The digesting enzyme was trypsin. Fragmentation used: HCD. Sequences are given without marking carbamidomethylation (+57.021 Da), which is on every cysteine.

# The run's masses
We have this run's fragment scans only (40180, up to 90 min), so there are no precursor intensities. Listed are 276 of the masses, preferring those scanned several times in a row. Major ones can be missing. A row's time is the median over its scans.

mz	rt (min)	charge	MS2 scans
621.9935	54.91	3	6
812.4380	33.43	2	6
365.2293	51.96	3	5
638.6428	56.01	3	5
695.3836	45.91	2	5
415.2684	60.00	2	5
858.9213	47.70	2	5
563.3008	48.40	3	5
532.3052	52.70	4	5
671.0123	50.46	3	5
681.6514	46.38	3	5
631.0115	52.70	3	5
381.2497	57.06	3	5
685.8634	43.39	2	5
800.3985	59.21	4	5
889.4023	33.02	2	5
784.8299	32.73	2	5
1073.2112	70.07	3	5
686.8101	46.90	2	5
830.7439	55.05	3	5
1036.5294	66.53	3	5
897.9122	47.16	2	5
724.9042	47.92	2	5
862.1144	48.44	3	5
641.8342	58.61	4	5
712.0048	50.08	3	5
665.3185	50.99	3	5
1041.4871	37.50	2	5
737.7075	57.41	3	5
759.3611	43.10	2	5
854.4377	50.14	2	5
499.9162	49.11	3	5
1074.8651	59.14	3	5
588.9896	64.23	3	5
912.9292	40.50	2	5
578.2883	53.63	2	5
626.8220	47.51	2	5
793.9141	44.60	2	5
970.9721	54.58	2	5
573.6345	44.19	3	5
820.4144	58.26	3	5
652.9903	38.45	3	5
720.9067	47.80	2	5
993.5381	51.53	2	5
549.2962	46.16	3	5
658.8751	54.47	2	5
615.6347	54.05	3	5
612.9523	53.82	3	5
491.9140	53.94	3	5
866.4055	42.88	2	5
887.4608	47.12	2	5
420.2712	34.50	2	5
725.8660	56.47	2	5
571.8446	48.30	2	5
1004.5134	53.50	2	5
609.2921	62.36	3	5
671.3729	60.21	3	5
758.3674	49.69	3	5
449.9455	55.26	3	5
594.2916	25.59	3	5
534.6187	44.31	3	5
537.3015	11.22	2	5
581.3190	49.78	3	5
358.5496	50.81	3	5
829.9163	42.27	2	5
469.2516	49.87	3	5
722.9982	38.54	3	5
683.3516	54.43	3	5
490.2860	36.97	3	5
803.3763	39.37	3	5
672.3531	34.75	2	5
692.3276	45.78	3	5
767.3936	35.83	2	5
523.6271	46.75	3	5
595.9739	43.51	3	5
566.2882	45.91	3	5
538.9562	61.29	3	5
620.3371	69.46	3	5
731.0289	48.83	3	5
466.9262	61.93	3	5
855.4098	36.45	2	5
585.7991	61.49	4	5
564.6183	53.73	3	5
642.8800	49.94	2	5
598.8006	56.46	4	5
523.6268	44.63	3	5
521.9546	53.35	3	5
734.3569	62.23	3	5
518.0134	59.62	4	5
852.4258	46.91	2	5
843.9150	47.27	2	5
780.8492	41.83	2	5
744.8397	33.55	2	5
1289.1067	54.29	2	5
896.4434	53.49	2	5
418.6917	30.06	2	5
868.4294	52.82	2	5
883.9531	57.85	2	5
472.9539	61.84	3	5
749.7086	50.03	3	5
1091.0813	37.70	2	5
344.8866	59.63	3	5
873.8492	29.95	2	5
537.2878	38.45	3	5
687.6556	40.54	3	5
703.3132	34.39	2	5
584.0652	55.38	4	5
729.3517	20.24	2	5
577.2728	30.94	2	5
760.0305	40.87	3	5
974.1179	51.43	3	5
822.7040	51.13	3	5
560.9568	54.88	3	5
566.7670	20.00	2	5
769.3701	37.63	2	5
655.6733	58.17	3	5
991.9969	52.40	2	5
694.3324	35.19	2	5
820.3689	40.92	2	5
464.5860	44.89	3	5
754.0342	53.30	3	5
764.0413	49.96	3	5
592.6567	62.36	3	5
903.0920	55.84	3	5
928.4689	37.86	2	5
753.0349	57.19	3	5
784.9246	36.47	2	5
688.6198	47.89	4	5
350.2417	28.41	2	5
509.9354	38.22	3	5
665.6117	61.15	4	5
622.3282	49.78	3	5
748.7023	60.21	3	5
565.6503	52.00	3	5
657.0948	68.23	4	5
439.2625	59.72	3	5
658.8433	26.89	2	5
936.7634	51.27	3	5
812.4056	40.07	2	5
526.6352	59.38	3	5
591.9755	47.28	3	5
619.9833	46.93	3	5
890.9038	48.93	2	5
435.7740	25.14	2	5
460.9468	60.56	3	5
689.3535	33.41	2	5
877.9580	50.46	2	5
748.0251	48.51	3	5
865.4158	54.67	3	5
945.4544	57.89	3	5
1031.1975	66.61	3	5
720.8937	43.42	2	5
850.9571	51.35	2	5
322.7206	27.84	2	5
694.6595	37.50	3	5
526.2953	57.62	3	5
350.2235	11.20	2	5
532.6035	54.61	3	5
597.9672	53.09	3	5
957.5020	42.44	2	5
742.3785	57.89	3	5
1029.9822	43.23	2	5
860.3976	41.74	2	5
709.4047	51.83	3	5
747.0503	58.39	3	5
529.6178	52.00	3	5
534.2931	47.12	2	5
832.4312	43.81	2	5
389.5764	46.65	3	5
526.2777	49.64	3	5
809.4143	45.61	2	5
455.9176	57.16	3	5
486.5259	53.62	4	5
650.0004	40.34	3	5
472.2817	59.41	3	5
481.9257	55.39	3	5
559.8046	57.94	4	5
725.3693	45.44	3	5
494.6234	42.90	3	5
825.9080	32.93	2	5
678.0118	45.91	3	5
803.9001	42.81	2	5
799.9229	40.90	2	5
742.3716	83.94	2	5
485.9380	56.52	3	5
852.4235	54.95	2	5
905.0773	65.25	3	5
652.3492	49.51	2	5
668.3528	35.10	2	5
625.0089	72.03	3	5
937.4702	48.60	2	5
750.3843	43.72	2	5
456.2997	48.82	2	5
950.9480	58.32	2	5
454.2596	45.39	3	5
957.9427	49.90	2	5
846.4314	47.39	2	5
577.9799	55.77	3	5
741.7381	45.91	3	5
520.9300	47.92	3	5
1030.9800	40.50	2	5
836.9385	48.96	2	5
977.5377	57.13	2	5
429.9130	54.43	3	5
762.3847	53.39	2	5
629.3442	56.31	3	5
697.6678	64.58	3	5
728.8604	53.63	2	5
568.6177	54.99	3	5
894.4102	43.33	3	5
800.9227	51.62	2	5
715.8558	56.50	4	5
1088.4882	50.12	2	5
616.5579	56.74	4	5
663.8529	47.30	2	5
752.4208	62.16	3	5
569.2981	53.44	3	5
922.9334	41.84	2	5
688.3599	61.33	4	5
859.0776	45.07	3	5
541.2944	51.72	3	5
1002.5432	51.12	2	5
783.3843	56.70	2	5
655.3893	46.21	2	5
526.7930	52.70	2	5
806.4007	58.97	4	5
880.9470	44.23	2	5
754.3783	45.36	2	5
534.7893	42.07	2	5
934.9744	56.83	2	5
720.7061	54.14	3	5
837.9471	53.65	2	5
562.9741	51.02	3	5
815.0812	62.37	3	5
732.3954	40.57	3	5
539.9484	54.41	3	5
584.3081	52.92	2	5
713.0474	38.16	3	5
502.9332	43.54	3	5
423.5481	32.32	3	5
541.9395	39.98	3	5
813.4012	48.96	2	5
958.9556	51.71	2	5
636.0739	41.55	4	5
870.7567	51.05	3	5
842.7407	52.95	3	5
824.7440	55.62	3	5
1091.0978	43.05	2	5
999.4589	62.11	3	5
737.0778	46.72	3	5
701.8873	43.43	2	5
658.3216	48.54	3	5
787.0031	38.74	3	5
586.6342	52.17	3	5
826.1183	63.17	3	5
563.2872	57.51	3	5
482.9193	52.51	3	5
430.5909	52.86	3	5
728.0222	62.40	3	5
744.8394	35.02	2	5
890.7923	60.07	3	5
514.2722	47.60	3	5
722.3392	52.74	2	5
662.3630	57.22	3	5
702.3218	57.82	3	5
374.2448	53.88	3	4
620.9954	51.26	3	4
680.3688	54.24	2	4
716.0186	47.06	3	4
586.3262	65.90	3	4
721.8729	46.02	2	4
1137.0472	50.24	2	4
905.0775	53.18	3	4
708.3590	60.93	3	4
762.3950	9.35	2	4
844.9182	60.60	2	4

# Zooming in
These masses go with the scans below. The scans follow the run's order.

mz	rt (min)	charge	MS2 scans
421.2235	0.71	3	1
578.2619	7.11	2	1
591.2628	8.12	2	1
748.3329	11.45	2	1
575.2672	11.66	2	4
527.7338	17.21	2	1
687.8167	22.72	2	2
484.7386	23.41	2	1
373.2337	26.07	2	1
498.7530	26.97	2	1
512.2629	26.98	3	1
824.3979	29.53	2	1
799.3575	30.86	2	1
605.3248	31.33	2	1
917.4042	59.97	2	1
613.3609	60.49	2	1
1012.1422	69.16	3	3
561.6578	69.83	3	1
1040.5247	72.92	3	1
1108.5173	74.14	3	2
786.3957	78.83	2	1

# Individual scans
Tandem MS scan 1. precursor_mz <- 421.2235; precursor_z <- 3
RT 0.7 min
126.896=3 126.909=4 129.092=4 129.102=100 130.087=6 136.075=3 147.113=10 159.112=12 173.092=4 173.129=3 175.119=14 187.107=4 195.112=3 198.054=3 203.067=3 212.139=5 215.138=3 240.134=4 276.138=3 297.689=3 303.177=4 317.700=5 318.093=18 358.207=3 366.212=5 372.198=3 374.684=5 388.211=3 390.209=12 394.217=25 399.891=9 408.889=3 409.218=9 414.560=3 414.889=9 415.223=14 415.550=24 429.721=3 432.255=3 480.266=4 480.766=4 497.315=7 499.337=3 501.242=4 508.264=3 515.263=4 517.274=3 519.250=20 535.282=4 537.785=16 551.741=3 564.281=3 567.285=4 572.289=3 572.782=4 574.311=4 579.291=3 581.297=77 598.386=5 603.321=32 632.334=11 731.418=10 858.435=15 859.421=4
Peptide call: KM(ox)KPELEQSR (prob. 98%)
Fragment matches: y1 (175.119), b2-CH4SO (212.139), b2 (276.138), y3-H2O (372.198), y3 (390.209), precursor-CH4SO³⁺ (399.891), precursor-H2O³⁺ (415.223), precursor-NH3³⁺ (415.550), y7²⁺ (429.721), y4-H2O (501.242), y4 (519.250), y9-CH4SO²⁺ (535.282), y9²⁺ (567.285), y5 (632.334), y7 (858.435)

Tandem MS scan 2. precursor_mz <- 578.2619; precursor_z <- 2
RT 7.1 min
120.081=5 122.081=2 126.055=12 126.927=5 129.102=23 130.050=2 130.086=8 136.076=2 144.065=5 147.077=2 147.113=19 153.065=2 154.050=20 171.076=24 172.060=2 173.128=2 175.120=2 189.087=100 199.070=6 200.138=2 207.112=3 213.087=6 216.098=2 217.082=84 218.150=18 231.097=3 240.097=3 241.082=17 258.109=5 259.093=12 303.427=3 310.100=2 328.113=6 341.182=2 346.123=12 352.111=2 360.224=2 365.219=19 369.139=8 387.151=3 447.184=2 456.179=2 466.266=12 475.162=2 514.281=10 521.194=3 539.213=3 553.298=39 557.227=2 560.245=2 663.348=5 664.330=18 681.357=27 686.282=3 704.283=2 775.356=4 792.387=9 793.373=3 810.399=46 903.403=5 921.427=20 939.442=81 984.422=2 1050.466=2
Peptide call: SEEEQSTFAK (prob. 99%)
Fragment matches: Imm-F (120.081), y1-H2O (129.102), y1-NH3 (130.086), y1 (147.113), a2 (189.087), b2-H2O (199.070), y2-H2O (200.138), QS internal (216.098), b2 (217.082), y2 (218.150), EE-CO internal (231.097), EQ-H2O internal (240.097), EE-H2O internal (241.082), EQ internal (258.109), EE internal (259.093), b3-H2O (328.113), y6²⁺ (341.182), b3 (346.123), y3 (365.219), EEQ-H2O internal (369.139), EEQ internal (387.151), y4 (466.266), b4 (475.162), y5 (553.298), y6-H2O (663.348), y6-NH3 (664.330), y6 (681.357), y7-H2O (792.387), y7-NH3 (793.373), y7 (810.399), y8-H2O (921.427), y8 (939.442), y9-H2O (1050.466)

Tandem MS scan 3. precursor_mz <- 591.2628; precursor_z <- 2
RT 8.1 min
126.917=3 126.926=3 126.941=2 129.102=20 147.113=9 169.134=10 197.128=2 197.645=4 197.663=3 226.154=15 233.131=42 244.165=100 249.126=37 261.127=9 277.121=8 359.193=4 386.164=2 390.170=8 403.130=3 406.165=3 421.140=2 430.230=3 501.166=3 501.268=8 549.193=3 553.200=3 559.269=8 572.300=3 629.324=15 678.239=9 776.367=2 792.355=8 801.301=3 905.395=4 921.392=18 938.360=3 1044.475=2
Peptide call: M(ox)IEM(diox)GAAADPK (prob. 90%)
Fragment matches: y1-H2O (129.102), y1 (147.113), b2-CH4SO (197.128), y2-H2O (226.154), a2 (233.131), y2 (244.165), b2 (261.127), y3 (359.193), b3 (390.170), IEM(diox) internal (406.165), EM(diox)GA internal (421.140), y4 (430.230), y5 (501.268), b4 (553.200), y6 (572.300), y7 (629.324), y8 (792.355), y9 (921.392), b9 (938.360)

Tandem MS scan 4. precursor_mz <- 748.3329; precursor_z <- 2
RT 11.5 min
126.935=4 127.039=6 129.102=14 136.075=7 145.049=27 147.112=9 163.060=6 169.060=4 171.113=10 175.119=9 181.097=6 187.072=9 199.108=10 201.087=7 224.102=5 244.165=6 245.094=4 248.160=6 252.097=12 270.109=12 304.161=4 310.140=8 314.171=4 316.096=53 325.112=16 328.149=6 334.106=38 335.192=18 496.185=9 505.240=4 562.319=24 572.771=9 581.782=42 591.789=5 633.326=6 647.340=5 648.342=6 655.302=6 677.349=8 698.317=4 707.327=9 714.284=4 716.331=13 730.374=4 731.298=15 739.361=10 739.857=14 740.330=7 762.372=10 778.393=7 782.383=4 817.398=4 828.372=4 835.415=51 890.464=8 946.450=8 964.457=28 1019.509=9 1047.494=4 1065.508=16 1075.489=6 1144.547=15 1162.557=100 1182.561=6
Peptide call: EGM(ox)PTEGTDGGISTK (prob. 99%)
Fragment matches: y1-H2O (129.102), y1 (147.112), b2-H2O (169.060), GI internal (171.113), PT-H2O internal (181.097), b2 (187.072), PT internal (199.108), M(ox)P internal (245.094), y2 (248.160), b3-CH4SO (270.109), PTE-H2O internal (310.140), b3-H2O (316.096), PTE internal (328.149), b3 (334.106), y3 (335.192), y6 (562.319), y12-H2O²⁺ (572.771), y12²⁺ (581.782), y13²⁺ (655.302), y7 (677.349), precursor-CH4SO²⁺ (716.331), y8 (778.393), y9-H2O (817.398), y9 (835.415), y10-H2O (946.450), y10 (964.457), y11-H2O (1047.494), y11 (1065.508), y12-H2O (1144.547), y12 (1162.557)

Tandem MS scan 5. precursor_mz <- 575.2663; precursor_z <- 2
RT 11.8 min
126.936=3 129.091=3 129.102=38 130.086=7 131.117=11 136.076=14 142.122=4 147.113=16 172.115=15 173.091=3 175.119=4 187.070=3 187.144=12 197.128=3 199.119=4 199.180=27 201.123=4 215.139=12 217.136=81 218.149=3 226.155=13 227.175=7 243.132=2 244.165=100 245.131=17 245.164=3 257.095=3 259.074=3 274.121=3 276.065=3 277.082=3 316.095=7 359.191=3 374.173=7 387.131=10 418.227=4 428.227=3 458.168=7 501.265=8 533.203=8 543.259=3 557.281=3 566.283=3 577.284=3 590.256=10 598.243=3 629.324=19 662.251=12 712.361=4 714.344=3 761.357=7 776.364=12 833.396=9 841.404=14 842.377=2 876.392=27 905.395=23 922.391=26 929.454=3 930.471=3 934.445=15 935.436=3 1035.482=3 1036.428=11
Against scan 3, this peptide measures about 31.99 Da lighter. The peaks in common include scan 3's y1, y2, y3, y5 and y7.
Peptide call: MIEM(ox)GAAADPK (prob. 99%)
Fragment matches: y1-H2O (129.102), y1-NH3 (130.086), y1 (147.113), AD internal (187.070), IE-CO internal (215.139), a2 (217.136), y2-H2O (226.155), IE internal (243.132), y2 (244.165), b2 (245.131), EM(ox)-H2O internal (259.074), EM(ox) internal (277.082), y3 (359.191), b3 (374.173), y5 (501.265), y7 (629.324), y8-CH4SO (712.361), y8 (776.364), y9-CH4SO (841.404), y9 (905.395)

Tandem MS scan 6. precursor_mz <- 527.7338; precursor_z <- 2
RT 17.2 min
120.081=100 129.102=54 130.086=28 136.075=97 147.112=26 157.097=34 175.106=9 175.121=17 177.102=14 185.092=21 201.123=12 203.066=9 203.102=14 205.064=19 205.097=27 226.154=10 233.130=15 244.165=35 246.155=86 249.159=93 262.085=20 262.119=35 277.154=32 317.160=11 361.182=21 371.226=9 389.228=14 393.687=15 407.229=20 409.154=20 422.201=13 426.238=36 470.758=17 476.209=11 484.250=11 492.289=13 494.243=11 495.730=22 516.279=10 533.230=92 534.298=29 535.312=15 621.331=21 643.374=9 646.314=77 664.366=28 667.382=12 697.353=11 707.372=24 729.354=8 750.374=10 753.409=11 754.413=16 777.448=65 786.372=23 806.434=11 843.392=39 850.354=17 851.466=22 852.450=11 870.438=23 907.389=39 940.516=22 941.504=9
Peptide call: FGGM(ox)LGDDAR (prob. 99%)
Fragment matches: Imm-F (120.081), y1 (175.121), a2 (177.102), b2 (205.097), y2 (246.155), GGM(ox) internal (262.085), b3 (262.119), y3 (361.182), b4 (409.154), y4 (476.209), y5 (533.230), y6 (646.314), y7-CH4SO (729.354), y8-CH4SO (786.372), y9-CH4SO (843.392), y9 (907.389)
Probably mixed in: LYLEKYPK (2+, m/z 527.30): y1 (147.112), y2 (244.165), b2 (277.154), y3 (407.229), y5 (664.366), y6 (777.448), y7 (940.516)

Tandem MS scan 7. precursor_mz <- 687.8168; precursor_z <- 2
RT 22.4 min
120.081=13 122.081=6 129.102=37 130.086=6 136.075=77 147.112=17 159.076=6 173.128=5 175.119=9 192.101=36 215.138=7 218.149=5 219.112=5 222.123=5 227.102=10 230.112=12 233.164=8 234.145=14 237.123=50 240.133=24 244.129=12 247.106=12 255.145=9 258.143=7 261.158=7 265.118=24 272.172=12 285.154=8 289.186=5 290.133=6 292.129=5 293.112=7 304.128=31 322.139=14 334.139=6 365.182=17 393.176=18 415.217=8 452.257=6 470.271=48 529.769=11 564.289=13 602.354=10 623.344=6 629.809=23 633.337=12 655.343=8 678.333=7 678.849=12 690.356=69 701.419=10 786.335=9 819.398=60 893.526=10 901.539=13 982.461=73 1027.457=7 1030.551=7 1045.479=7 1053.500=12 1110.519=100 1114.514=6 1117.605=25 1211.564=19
Peptide call: YTGAYEGYPTPR (prob. 90%)
Fragment matches: Imm-Y (136.075), TG internal (159.076), y1 (175.119), TGA internal (230.112), a2 (237.123), b2-H2O (247.106), y2-NH3 (255.145), b2 (265.118), y2 (272.172), GAY internal (292.129), YE internal (293.112), b3-H2O (304.128), b3 (322.139), a4 (365.182), b4 (393.176), y4-H2O (452.257), y4 (470.271), y5 (633.337), y6 (690.356), y7 (819.398), y8 (982.461), y9 (1053.500), y10 (1110.519), y11 (1211.564)

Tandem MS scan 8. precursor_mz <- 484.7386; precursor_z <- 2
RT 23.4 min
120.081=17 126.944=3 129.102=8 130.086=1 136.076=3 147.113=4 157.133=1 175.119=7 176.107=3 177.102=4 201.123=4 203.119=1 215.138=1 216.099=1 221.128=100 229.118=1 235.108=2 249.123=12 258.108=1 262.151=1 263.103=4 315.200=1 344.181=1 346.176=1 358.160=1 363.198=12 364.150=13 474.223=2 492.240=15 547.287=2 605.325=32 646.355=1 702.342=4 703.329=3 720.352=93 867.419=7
Peptide call: TFDLETSR (prob. 99%)
Fragment matches: Imm-F (120.081), y1 (175.119), DL-CO internal (201.123), a2 (221.128), DL internal (229.118), FD-CO internal (235.108), b2 (249.123), y2 (262.151), FD internal (263.103), LET internal (344.181), DLE internal (358.160), y3 (363.198), b3 (364.150), y4 (492.240), y5 (605.325), y6-H2O (702.342), y6-NH3 (703.329), y6 (720.352), y7 (867.419)

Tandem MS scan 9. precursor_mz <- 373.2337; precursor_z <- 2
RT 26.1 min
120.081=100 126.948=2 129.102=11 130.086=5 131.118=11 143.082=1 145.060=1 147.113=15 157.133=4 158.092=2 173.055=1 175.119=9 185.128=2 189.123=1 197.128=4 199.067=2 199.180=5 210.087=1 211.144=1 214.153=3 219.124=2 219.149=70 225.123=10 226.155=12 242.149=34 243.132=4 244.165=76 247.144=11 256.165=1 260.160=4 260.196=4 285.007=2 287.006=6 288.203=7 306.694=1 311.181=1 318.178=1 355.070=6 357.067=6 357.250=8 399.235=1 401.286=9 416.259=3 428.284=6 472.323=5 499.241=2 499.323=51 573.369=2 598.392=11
Peptide call: FVAALPK (prob. 99%)
Fragment matches: Imm-F (120.081), y1-H2O (129.102), y1-NH3 (130.086), AA internal (143.082), y1 (147.113), AL-CO internal (157.133), AL internal (185.128), LP internal (211.144), a2 (219.149), y2-H2O (226.155), VAA internal (242.149), y2 (244.165), b2 (247.144), AAL internal (256.165), b3 (318.178), y3 (357.250), y4 (428.284), y5 (499.323), y6 (598.392)

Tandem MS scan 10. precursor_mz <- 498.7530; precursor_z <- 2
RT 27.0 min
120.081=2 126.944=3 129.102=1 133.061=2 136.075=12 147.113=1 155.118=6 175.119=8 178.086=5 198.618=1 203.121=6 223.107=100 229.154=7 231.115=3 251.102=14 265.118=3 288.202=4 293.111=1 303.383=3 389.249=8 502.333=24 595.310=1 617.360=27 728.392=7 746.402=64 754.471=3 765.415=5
Peptide call: SYEDLTIR (prob. 99%)
Fragment matches: Imm-Y (136.075), y1 (175.119), a2 (223.107), b2 (251.102), YE-CO internal (265.118), y2 (288.202), YE internal (293.111), y3 (389.249), y4 (502.333), y5 (617.360), y6-H2O (728.392), y6 (746.402)

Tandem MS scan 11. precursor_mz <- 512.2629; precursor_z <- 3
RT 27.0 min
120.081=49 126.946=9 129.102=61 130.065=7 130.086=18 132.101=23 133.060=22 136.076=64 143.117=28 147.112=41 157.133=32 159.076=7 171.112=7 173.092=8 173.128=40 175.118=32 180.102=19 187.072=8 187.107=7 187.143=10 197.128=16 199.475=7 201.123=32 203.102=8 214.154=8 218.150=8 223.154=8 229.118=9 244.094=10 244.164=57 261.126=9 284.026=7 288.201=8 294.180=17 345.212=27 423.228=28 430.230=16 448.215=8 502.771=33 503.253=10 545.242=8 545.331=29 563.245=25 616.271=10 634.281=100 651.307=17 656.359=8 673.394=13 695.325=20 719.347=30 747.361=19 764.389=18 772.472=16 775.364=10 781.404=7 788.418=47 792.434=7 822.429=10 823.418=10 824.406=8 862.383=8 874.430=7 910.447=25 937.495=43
Peptide call: KGDFDAIDQTVTPK (prob. 99%)
Fragment matches: Imm-F (120.081), y1-H2O (129.102), y1-NH3 (130.086), y1 (147.112), y2 (244.164), y3 (345.212), QTVT internal (430.230), b4 (448.215), b5-H2O (545.242), y5 (545.331), b5 (563.245), b6-H2O (616.271), b6 (634.281), y6-NH3 (656.359), y6 (673.394), y13-NH3²⁺ (695.325), b7 (747.361), y7 (788.418), b8 (862.383)

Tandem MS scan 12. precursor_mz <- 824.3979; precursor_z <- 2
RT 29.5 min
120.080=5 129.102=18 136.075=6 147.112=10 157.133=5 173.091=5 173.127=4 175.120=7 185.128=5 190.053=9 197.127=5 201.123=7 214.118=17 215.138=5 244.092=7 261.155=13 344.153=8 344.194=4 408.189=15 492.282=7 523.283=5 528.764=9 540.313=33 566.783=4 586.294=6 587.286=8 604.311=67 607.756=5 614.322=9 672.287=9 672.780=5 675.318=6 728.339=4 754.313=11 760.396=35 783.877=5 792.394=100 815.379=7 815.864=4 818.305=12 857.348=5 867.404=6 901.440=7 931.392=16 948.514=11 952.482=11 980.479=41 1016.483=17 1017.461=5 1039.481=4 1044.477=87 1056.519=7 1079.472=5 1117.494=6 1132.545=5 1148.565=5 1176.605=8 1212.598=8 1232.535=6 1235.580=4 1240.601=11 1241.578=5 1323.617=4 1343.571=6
Peptide call: (ac)-GNRGM(ox)EDLIPVM(ox)NK (prob. 90%)
Fragment matches: y1-H2O (129.102), y1 (147.112), y2 (261.155), y3-CH4SO (344.194), y3 (408.189), y5-CH4SO (540.313), y5-NH3 (587.286), y5 (604.311), b7-CH4SO (754.313), precursor-CH4SO²⁺ (792.394), b7 (818.305), b8 (931.392), b9-CH4SO (980.479), a9 (1016.483), b9 (1044.477), b11-CH4SO (1176.605), a11 (1212.598), b11 (1240.601)

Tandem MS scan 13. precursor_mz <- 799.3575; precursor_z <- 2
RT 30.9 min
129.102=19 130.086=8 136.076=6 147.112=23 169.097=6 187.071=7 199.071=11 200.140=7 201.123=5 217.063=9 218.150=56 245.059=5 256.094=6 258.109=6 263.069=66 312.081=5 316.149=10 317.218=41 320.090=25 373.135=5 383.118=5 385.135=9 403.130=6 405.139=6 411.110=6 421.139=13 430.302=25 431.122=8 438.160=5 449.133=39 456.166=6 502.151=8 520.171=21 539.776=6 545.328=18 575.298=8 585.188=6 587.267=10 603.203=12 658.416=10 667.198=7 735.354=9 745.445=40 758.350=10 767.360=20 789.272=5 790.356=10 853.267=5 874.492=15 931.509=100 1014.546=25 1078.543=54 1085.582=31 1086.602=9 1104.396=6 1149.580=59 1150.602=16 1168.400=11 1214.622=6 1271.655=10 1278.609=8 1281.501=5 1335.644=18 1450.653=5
Peptide call: M(ox)DGEAM(ox)GESLDIVAK (prob. 99%)
Fragment matches: y1-H2O (129.102), y1-NH3 (130.086), y1 (147.112), GE internal (187.071), b2-CH4SO (199.071), y2-H2O (200.140), y2-NH3 (201.123), y2 (218.150), b2-H2O (245.059), b3-CH4SO (256.094), GEA internal (258.109), b2 (263.069), SLD internal (316.149), y3 (317.218), b3 (320.090), DGEA internal (373.135), b4-CH4SO (385.135), a4 (421.139), y4 (430.302), b4-H2O (431.122), b4 (449.133), b5 (520.171), y10²⁺ (539.776), y5 (545.328), y11²⁺ (575.298), b6-CH4SO (603.203), y6 (658.416), b6 (667.198), y7 (745.445), precursor-CH4SO²⁺ (767.360), b8-CH4SO (789.272), precursor-H2O²⁺ (790.356), b8 (853.267), y8 (874.492), y9 (931.509), y10-CH4SO (1014.546), y10 (1078.543), y11-CH4SO (1085.582), y11 (1149.580), y12-CH4SO (1214.622), b12 (1281.501), y13 (1335.644)

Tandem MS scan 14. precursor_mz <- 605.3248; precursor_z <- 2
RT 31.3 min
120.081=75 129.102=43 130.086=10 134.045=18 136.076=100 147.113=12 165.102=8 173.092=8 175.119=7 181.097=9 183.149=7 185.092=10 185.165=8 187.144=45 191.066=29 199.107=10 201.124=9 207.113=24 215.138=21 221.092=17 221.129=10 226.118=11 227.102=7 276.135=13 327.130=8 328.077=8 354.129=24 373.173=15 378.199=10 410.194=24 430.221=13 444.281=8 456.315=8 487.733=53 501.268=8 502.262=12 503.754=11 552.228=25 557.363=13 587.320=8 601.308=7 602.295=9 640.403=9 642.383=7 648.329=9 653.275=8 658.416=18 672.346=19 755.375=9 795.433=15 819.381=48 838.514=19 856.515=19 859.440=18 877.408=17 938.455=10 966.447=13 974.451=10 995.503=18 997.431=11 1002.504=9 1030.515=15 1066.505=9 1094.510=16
Peptide call: TLKLTTPTYGD (prob. 99%)
Fragment matches: y1 (134.045), Imm-Y (136.076), a2 (187.144), y2 (191.066), b2 (215.138), y3 (354.129), KLTT internal (444.281), b4 (456.315), y5 (552.228), b5 (557.363), b6-H2O (640.403), y6 (653.275), b6 (658.416), b8-H2O (838.514), b8 (856.515), y9 (995.503)

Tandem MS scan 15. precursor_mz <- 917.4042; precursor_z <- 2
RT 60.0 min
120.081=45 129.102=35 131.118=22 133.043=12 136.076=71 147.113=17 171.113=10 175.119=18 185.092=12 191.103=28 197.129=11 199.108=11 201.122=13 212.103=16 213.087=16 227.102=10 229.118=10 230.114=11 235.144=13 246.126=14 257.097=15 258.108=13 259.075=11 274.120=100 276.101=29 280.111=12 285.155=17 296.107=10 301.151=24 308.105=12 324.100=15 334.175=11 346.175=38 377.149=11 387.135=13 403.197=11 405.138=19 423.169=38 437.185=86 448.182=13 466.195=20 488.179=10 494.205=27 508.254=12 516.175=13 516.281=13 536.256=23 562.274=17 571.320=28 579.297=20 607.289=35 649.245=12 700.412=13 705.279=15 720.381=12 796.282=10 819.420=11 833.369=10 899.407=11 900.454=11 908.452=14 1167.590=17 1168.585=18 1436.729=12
Peptide call: none found

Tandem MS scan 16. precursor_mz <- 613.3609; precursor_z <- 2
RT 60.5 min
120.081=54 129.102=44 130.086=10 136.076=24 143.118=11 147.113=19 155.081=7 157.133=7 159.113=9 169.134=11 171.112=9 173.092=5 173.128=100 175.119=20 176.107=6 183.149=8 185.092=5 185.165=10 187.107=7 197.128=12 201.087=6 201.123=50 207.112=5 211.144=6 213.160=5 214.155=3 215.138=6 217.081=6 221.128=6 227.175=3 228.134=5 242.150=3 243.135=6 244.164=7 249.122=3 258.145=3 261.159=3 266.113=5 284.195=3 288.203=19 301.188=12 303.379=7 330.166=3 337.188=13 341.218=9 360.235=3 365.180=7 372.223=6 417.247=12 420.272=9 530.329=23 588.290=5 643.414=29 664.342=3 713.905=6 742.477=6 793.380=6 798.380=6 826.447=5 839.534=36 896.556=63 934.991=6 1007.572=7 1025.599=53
Peptide call: SLEGPVLLEIR (prob. 99%)
Fragment matches: GP internal (155.081), PV-CO internal (169.134), a2 (173.128), y1 (175.119), VL-CO internal (185.165), PV internal (197.128), b2 (201.123), VL internal (213.160), LE-CO internal (215.138), LL internal (227.175), LE internal (243.135), y2 (288.203), b3 (330.166), y3 (417.247), y7²⁺ (420.272), y4 (530.329), y5 (643.414), y6 (742.477), y7 (839.534), y8 (896.556), y9 (1025.599)

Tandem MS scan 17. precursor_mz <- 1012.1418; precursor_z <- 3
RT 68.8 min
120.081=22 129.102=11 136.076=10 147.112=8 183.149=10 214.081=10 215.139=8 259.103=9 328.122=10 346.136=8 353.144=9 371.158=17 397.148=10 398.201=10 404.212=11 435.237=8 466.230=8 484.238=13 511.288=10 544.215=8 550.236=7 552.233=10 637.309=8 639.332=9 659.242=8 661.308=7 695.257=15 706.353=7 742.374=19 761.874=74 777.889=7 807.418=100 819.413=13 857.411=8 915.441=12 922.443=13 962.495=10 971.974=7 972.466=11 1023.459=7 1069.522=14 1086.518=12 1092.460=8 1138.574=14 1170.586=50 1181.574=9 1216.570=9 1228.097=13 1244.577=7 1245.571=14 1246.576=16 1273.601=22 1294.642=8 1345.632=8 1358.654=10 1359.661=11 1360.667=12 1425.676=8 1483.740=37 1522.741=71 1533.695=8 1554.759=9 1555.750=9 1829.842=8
Peptide call: GGGSSSFDPATQIGAM(ox)APLGFFDPAGFCKK (prob. 99%)
Fragment matches: Imm-F (120.081), y1-H2O (129.102), y1 (147.112), b4 (259.103), b5-H2O (328.122), b5 (346.136), PATQ internal (398.201), y7²⁺ (404.212), y3 (435.237), PATQI internal (511.288), y11²⁺ (637.309), y5 (639.332), PAGFCK internal (661.308), b8 (695.257), y13²⁺ (742.374), y14²⁺ (777.889), y7 (807.418), y17²⁺ (915.441), y8 (922.443), y18²⁺ (971.974), y9 (1069.522), y20²⁺ (1086.518), b12 (1092.460), y22-CH4SO²⁺ (1138.574), y22²⁺ (1170.586), y10 (1216.570), y23²⁺ (1228.097), b14-H2O (1244.577), y11 (1273.601), y13 (1483.740), y14 (1554.759), y14 M+1 (1555.750), y17 (1829.842)

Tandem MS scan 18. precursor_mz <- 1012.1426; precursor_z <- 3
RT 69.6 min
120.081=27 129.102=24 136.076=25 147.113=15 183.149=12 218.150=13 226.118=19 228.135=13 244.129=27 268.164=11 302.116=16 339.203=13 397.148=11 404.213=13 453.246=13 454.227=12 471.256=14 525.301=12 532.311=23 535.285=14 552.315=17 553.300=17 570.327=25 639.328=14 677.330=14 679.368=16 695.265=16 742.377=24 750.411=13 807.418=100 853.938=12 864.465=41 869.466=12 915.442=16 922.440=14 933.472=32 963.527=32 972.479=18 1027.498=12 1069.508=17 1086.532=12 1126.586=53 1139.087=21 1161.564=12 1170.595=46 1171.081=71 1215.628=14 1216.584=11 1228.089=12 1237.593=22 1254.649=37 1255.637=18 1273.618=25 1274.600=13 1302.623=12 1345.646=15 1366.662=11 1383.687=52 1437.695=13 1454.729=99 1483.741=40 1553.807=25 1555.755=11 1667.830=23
Same precursor as scan 17. Recurring here: scan 17's y10, y11, y13, y13²⁺, y17²⁺, y20²⁺, y22²⁺ and y23²⁺.
Peptide call: GGGSSSFDPATQIGAM(ox)APLGFFDPAGFCKK (prob. 90%)
Fragment matches: Imm-F (120.081), y1-H2O (129.102), y1 (147.113), PAG internal (226.118), PLG internal (268.164), APLG internal (339.203), y7²⁺ (404.213), y5 (639.328), PLGFFD internal (677.330), b8 (695.265), y13²⁺ (742.377), y7 (807.418), y17²⁺ (915.442), y8 (922.440), y19-NH3²⁺ (1027.498), y9 (1069.508), y20²⁺ (1086.532), y22-H2O²⁺ (1161.564), y22²⁺ (1170.595), y10 (1216.584), y23²⁺ (1228.089), y11 (1273.618), y13 (1483.741)

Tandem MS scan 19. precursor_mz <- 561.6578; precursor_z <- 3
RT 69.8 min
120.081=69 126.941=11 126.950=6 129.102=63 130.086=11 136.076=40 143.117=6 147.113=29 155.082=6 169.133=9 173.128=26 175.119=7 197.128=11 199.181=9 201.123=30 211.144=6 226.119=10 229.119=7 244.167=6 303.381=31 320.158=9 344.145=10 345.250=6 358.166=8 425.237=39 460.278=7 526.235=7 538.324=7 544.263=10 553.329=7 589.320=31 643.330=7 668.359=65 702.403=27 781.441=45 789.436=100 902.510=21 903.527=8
Peptide call: DKPVIDILSLEDVVK (prob. 99%)
Fragment matches: y1-H2O (129.102), y1-NH3 (130.086), y1 (147.113), PV-CO internal (169.133), y3²⁺ (173.128), PV internal (197.128), LS internal (201.123), b2-H2O (226.119), ID internal (229.119), EDV internal (344.145), y3 (345.250), PVID internal (425.237), y4 (460.278), PVIDI internal (538.324), b5 (553.329), y5 (589.320), b6 (668.359), y6 (702.403), b7 (781.441), y7 (789.436), y8 (902.510)

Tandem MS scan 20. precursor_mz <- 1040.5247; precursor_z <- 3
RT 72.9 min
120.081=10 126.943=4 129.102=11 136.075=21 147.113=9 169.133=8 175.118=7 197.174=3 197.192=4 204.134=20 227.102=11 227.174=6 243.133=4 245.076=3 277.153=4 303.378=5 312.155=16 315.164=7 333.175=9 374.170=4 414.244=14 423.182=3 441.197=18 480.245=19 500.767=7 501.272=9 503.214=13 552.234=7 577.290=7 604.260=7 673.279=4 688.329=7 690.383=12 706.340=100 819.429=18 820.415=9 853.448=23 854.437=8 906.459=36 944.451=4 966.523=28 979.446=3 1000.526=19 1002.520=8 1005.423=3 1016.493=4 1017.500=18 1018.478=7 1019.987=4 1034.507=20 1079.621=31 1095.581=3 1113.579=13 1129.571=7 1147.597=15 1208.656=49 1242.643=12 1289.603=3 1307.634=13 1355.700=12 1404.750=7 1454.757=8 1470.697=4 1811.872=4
Peptide call: KGYEVLYLIEPVDEYCIQSLPEFEGK selected as M+1 (prob. 90%)
Fragment matches: Imm-F (120.081), y1-H2O (129.102), Imm-Y (136.075), y1 (147.113), y2 (204.134), EP internal (227.102), LI internal (227.174), IE internal (243.133), DE internal (245.076), LY internal (277.153), PVD internal (312.155), y3-H2O (315.164), y3 (333.175), PEF internal (374.170), EPVD internal (441.197), y4 (480.245), PEFE internal (503.214), b5 (577.290), PVDEY internal (604.260), y6-H2O (688.329), b6 (690.383), y6 (706.340), y7 (819.429), b7 (853.448), y8 (906.459), b8 (966.523), y9-H2O (1016.493), y9-NH3 (1017.500), y9 (1034.507), b9 (1079.621), y10-H2O (1129.571), y10 (1147.597), b10 (1208.656), y11-H2O (1289.603), y11 (1307.634), b12 (1404.750), y12 (1470.697)

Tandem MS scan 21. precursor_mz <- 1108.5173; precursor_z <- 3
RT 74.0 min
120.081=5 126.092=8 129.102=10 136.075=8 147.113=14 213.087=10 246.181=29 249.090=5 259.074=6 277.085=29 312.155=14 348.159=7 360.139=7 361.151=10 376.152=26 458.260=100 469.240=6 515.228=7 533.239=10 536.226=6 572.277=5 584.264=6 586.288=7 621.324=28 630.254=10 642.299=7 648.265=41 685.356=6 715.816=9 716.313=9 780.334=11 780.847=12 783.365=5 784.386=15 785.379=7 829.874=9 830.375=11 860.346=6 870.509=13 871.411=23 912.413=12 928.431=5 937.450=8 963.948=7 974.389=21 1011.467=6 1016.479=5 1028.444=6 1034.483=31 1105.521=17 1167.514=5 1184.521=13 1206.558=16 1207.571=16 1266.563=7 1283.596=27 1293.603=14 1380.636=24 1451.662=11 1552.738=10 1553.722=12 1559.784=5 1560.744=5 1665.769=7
Peptide call: GVGM(ox)TADPDNPLVM(ox)EVLTASSTAYSYYPDVK (prob. 99%)
Fragment matches: a2 (129.102), Imm-Y (136.075), y1 (147.113), DP internal (213.087), y2 (246.181), M(ox)T internal (249.090), M(ox)E-H2O internal (259.074), M(ox)E internal (277.085), PDV internal (312.155), b4 (361.151), VM(ox)E internal (376.152), y4 (458.260), b6-CH4SO (469.240), b6-H2O (515.228), b6 (533.239), b7-CH4SO (584.264), PLVM(ox)E internal (586.288), y5 (621.324), b7-H2O (630.254), b7 (648.265), PLVM(ox)EV internal (685.356), y6 (784.386), b9 (860.346), y7 (871.411), b10 (974.389), y8-H2O (1016.479), y8 (1034.483), y9 (1105.521), b12-NH3 (1167.514), b12 (1184.521), y10 (1206.558), y10 M+1 (1207.571), b13-NH3 (1266.563), b13 (1283.596), y11 (1293.603), y12 (1380.636), y13 (1451.662)

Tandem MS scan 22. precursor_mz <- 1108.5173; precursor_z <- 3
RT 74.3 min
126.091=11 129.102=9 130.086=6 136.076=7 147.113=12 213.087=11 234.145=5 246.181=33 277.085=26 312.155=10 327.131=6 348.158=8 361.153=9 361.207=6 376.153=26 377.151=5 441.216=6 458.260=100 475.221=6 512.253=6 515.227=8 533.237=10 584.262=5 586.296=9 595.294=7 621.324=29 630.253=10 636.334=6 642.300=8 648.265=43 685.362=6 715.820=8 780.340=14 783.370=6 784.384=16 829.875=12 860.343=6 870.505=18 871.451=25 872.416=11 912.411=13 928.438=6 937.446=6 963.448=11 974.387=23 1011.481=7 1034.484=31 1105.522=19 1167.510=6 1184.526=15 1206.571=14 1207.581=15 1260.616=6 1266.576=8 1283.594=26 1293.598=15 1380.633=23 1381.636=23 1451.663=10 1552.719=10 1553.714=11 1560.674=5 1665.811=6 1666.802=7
The same precursor as scan 21 and at about the same time. Recurring here: that scan's y5, y6, y8, y9, y10, y11, y12 and y13.
Peptide call: GVGM(ox)TADPDNPLVM(ox)EVLTASSTAYSYYPDVK (prob. 99%)
Fragment matches: a2 (129.102), y1-NH3 (130.086), Imm-Y (136.076), y1 (147.113), DP internal (213.087), y2 (246.181), M(ox)E internal (277.085), PDV internal (312.155), YY internal (327.131), b4 (361.153), y3 (361.207), VM(ox)E internal (376.153), GM(ox)TA internal (377.151), y4 (458.260), VM(ox)EV internal (475.221), b6-H2O (515.227), b6 (533.237), y5 (621.324), b7-H2O (630.253), PDNPLV internal (636.334), b7 (648.265), PLVM(ox)EV internal (685.362), y6 (784.384), b9 (860.343), b10 (974.387), y8 (1034.484), y9 (1105.522), b12-NH3 (1167.510), b12 (1184.526), y10 (1206.571), y10 M+1 (1207.581), b13-NH3 (1266.576), b13 (1283.594), y11 (1293.598), y12 (1380.633), y12 M+1 (1381.636), y13 (1451.663), y14 (1552.719), y14 M+1 (1553.714), y15 (1665.811), y15 M+1 (1666.802)

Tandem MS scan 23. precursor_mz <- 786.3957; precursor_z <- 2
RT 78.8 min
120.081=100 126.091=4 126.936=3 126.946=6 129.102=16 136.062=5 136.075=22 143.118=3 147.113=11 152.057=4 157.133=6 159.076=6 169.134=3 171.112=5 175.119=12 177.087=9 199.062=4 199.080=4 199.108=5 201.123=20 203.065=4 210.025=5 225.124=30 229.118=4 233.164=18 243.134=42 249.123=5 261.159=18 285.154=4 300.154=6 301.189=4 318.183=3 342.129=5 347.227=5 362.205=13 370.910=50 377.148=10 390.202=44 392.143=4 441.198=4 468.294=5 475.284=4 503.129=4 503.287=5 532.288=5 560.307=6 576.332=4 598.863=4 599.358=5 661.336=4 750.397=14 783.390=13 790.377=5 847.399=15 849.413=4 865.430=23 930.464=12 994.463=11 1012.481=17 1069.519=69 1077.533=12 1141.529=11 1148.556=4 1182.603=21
Peptide call: (ac)-ALYLGFDSSTQSLK (prob. 90%)
Fragment matches: Imm-F (120.081), y1-H2O (129.102), Imm-Y (136.075), LG-CO internal (143.118), y1 (147.113), LG internal (171.112), SL internal (201.123), DS internal (203.065), LGF internal (318.183), y3 (347.227), a3 (362.205), b3 (390.202), y4 (475.284), b4 (503.287), b5 (560.307), y5 (576.332), y7 (750.397), y8-H2O (847.399), y8 (865.430), y9 (1012.481), y10 (1069.519), y11 (1182.603)

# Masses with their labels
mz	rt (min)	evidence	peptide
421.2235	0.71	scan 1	KM(ox)KPELEQSR
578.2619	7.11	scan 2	SEEEQSTFAK
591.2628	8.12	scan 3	M(ox)IEM(diox)GAAADPK
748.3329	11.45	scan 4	EGM(ox)PTEGTDGGISTK
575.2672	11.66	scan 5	MIEM(ox)GAAADPK
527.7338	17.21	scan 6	FGGM(ox)LGDDAR
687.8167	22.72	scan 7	YTGAYEGYPTPR
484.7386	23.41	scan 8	TFDLETSR
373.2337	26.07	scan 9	FVAALPK
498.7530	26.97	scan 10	SYEDLTIR
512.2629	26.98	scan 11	KGDFDAIDQTVTPK
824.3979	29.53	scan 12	(ac)-GNRGM(ox)EDLIPVM(ox)NK
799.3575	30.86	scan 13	M(ox)DGEAM(ox)GESLDIVAK
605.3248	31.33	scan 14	TLKLTTPTYGD
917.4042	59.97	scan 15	not assigned
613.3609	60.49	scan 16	SLEGPVLLEIR
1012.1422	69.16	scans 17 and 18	GGGSSSFDPATQIGAM(ox)APLGFFDPAGFCKK
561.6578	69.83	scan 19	DKPVIDILSLEDVVK
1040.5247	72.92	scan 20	KGYEVLYLIEPVDEYCIQSLPEFEGK selected as M+1
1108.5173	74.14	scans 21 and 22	GVGM(ox)TADPDNPLVM(ox)EVLTASSTAYSYYPDVK
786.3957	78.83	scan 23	(ac)-ALYLGFDSSTQSLK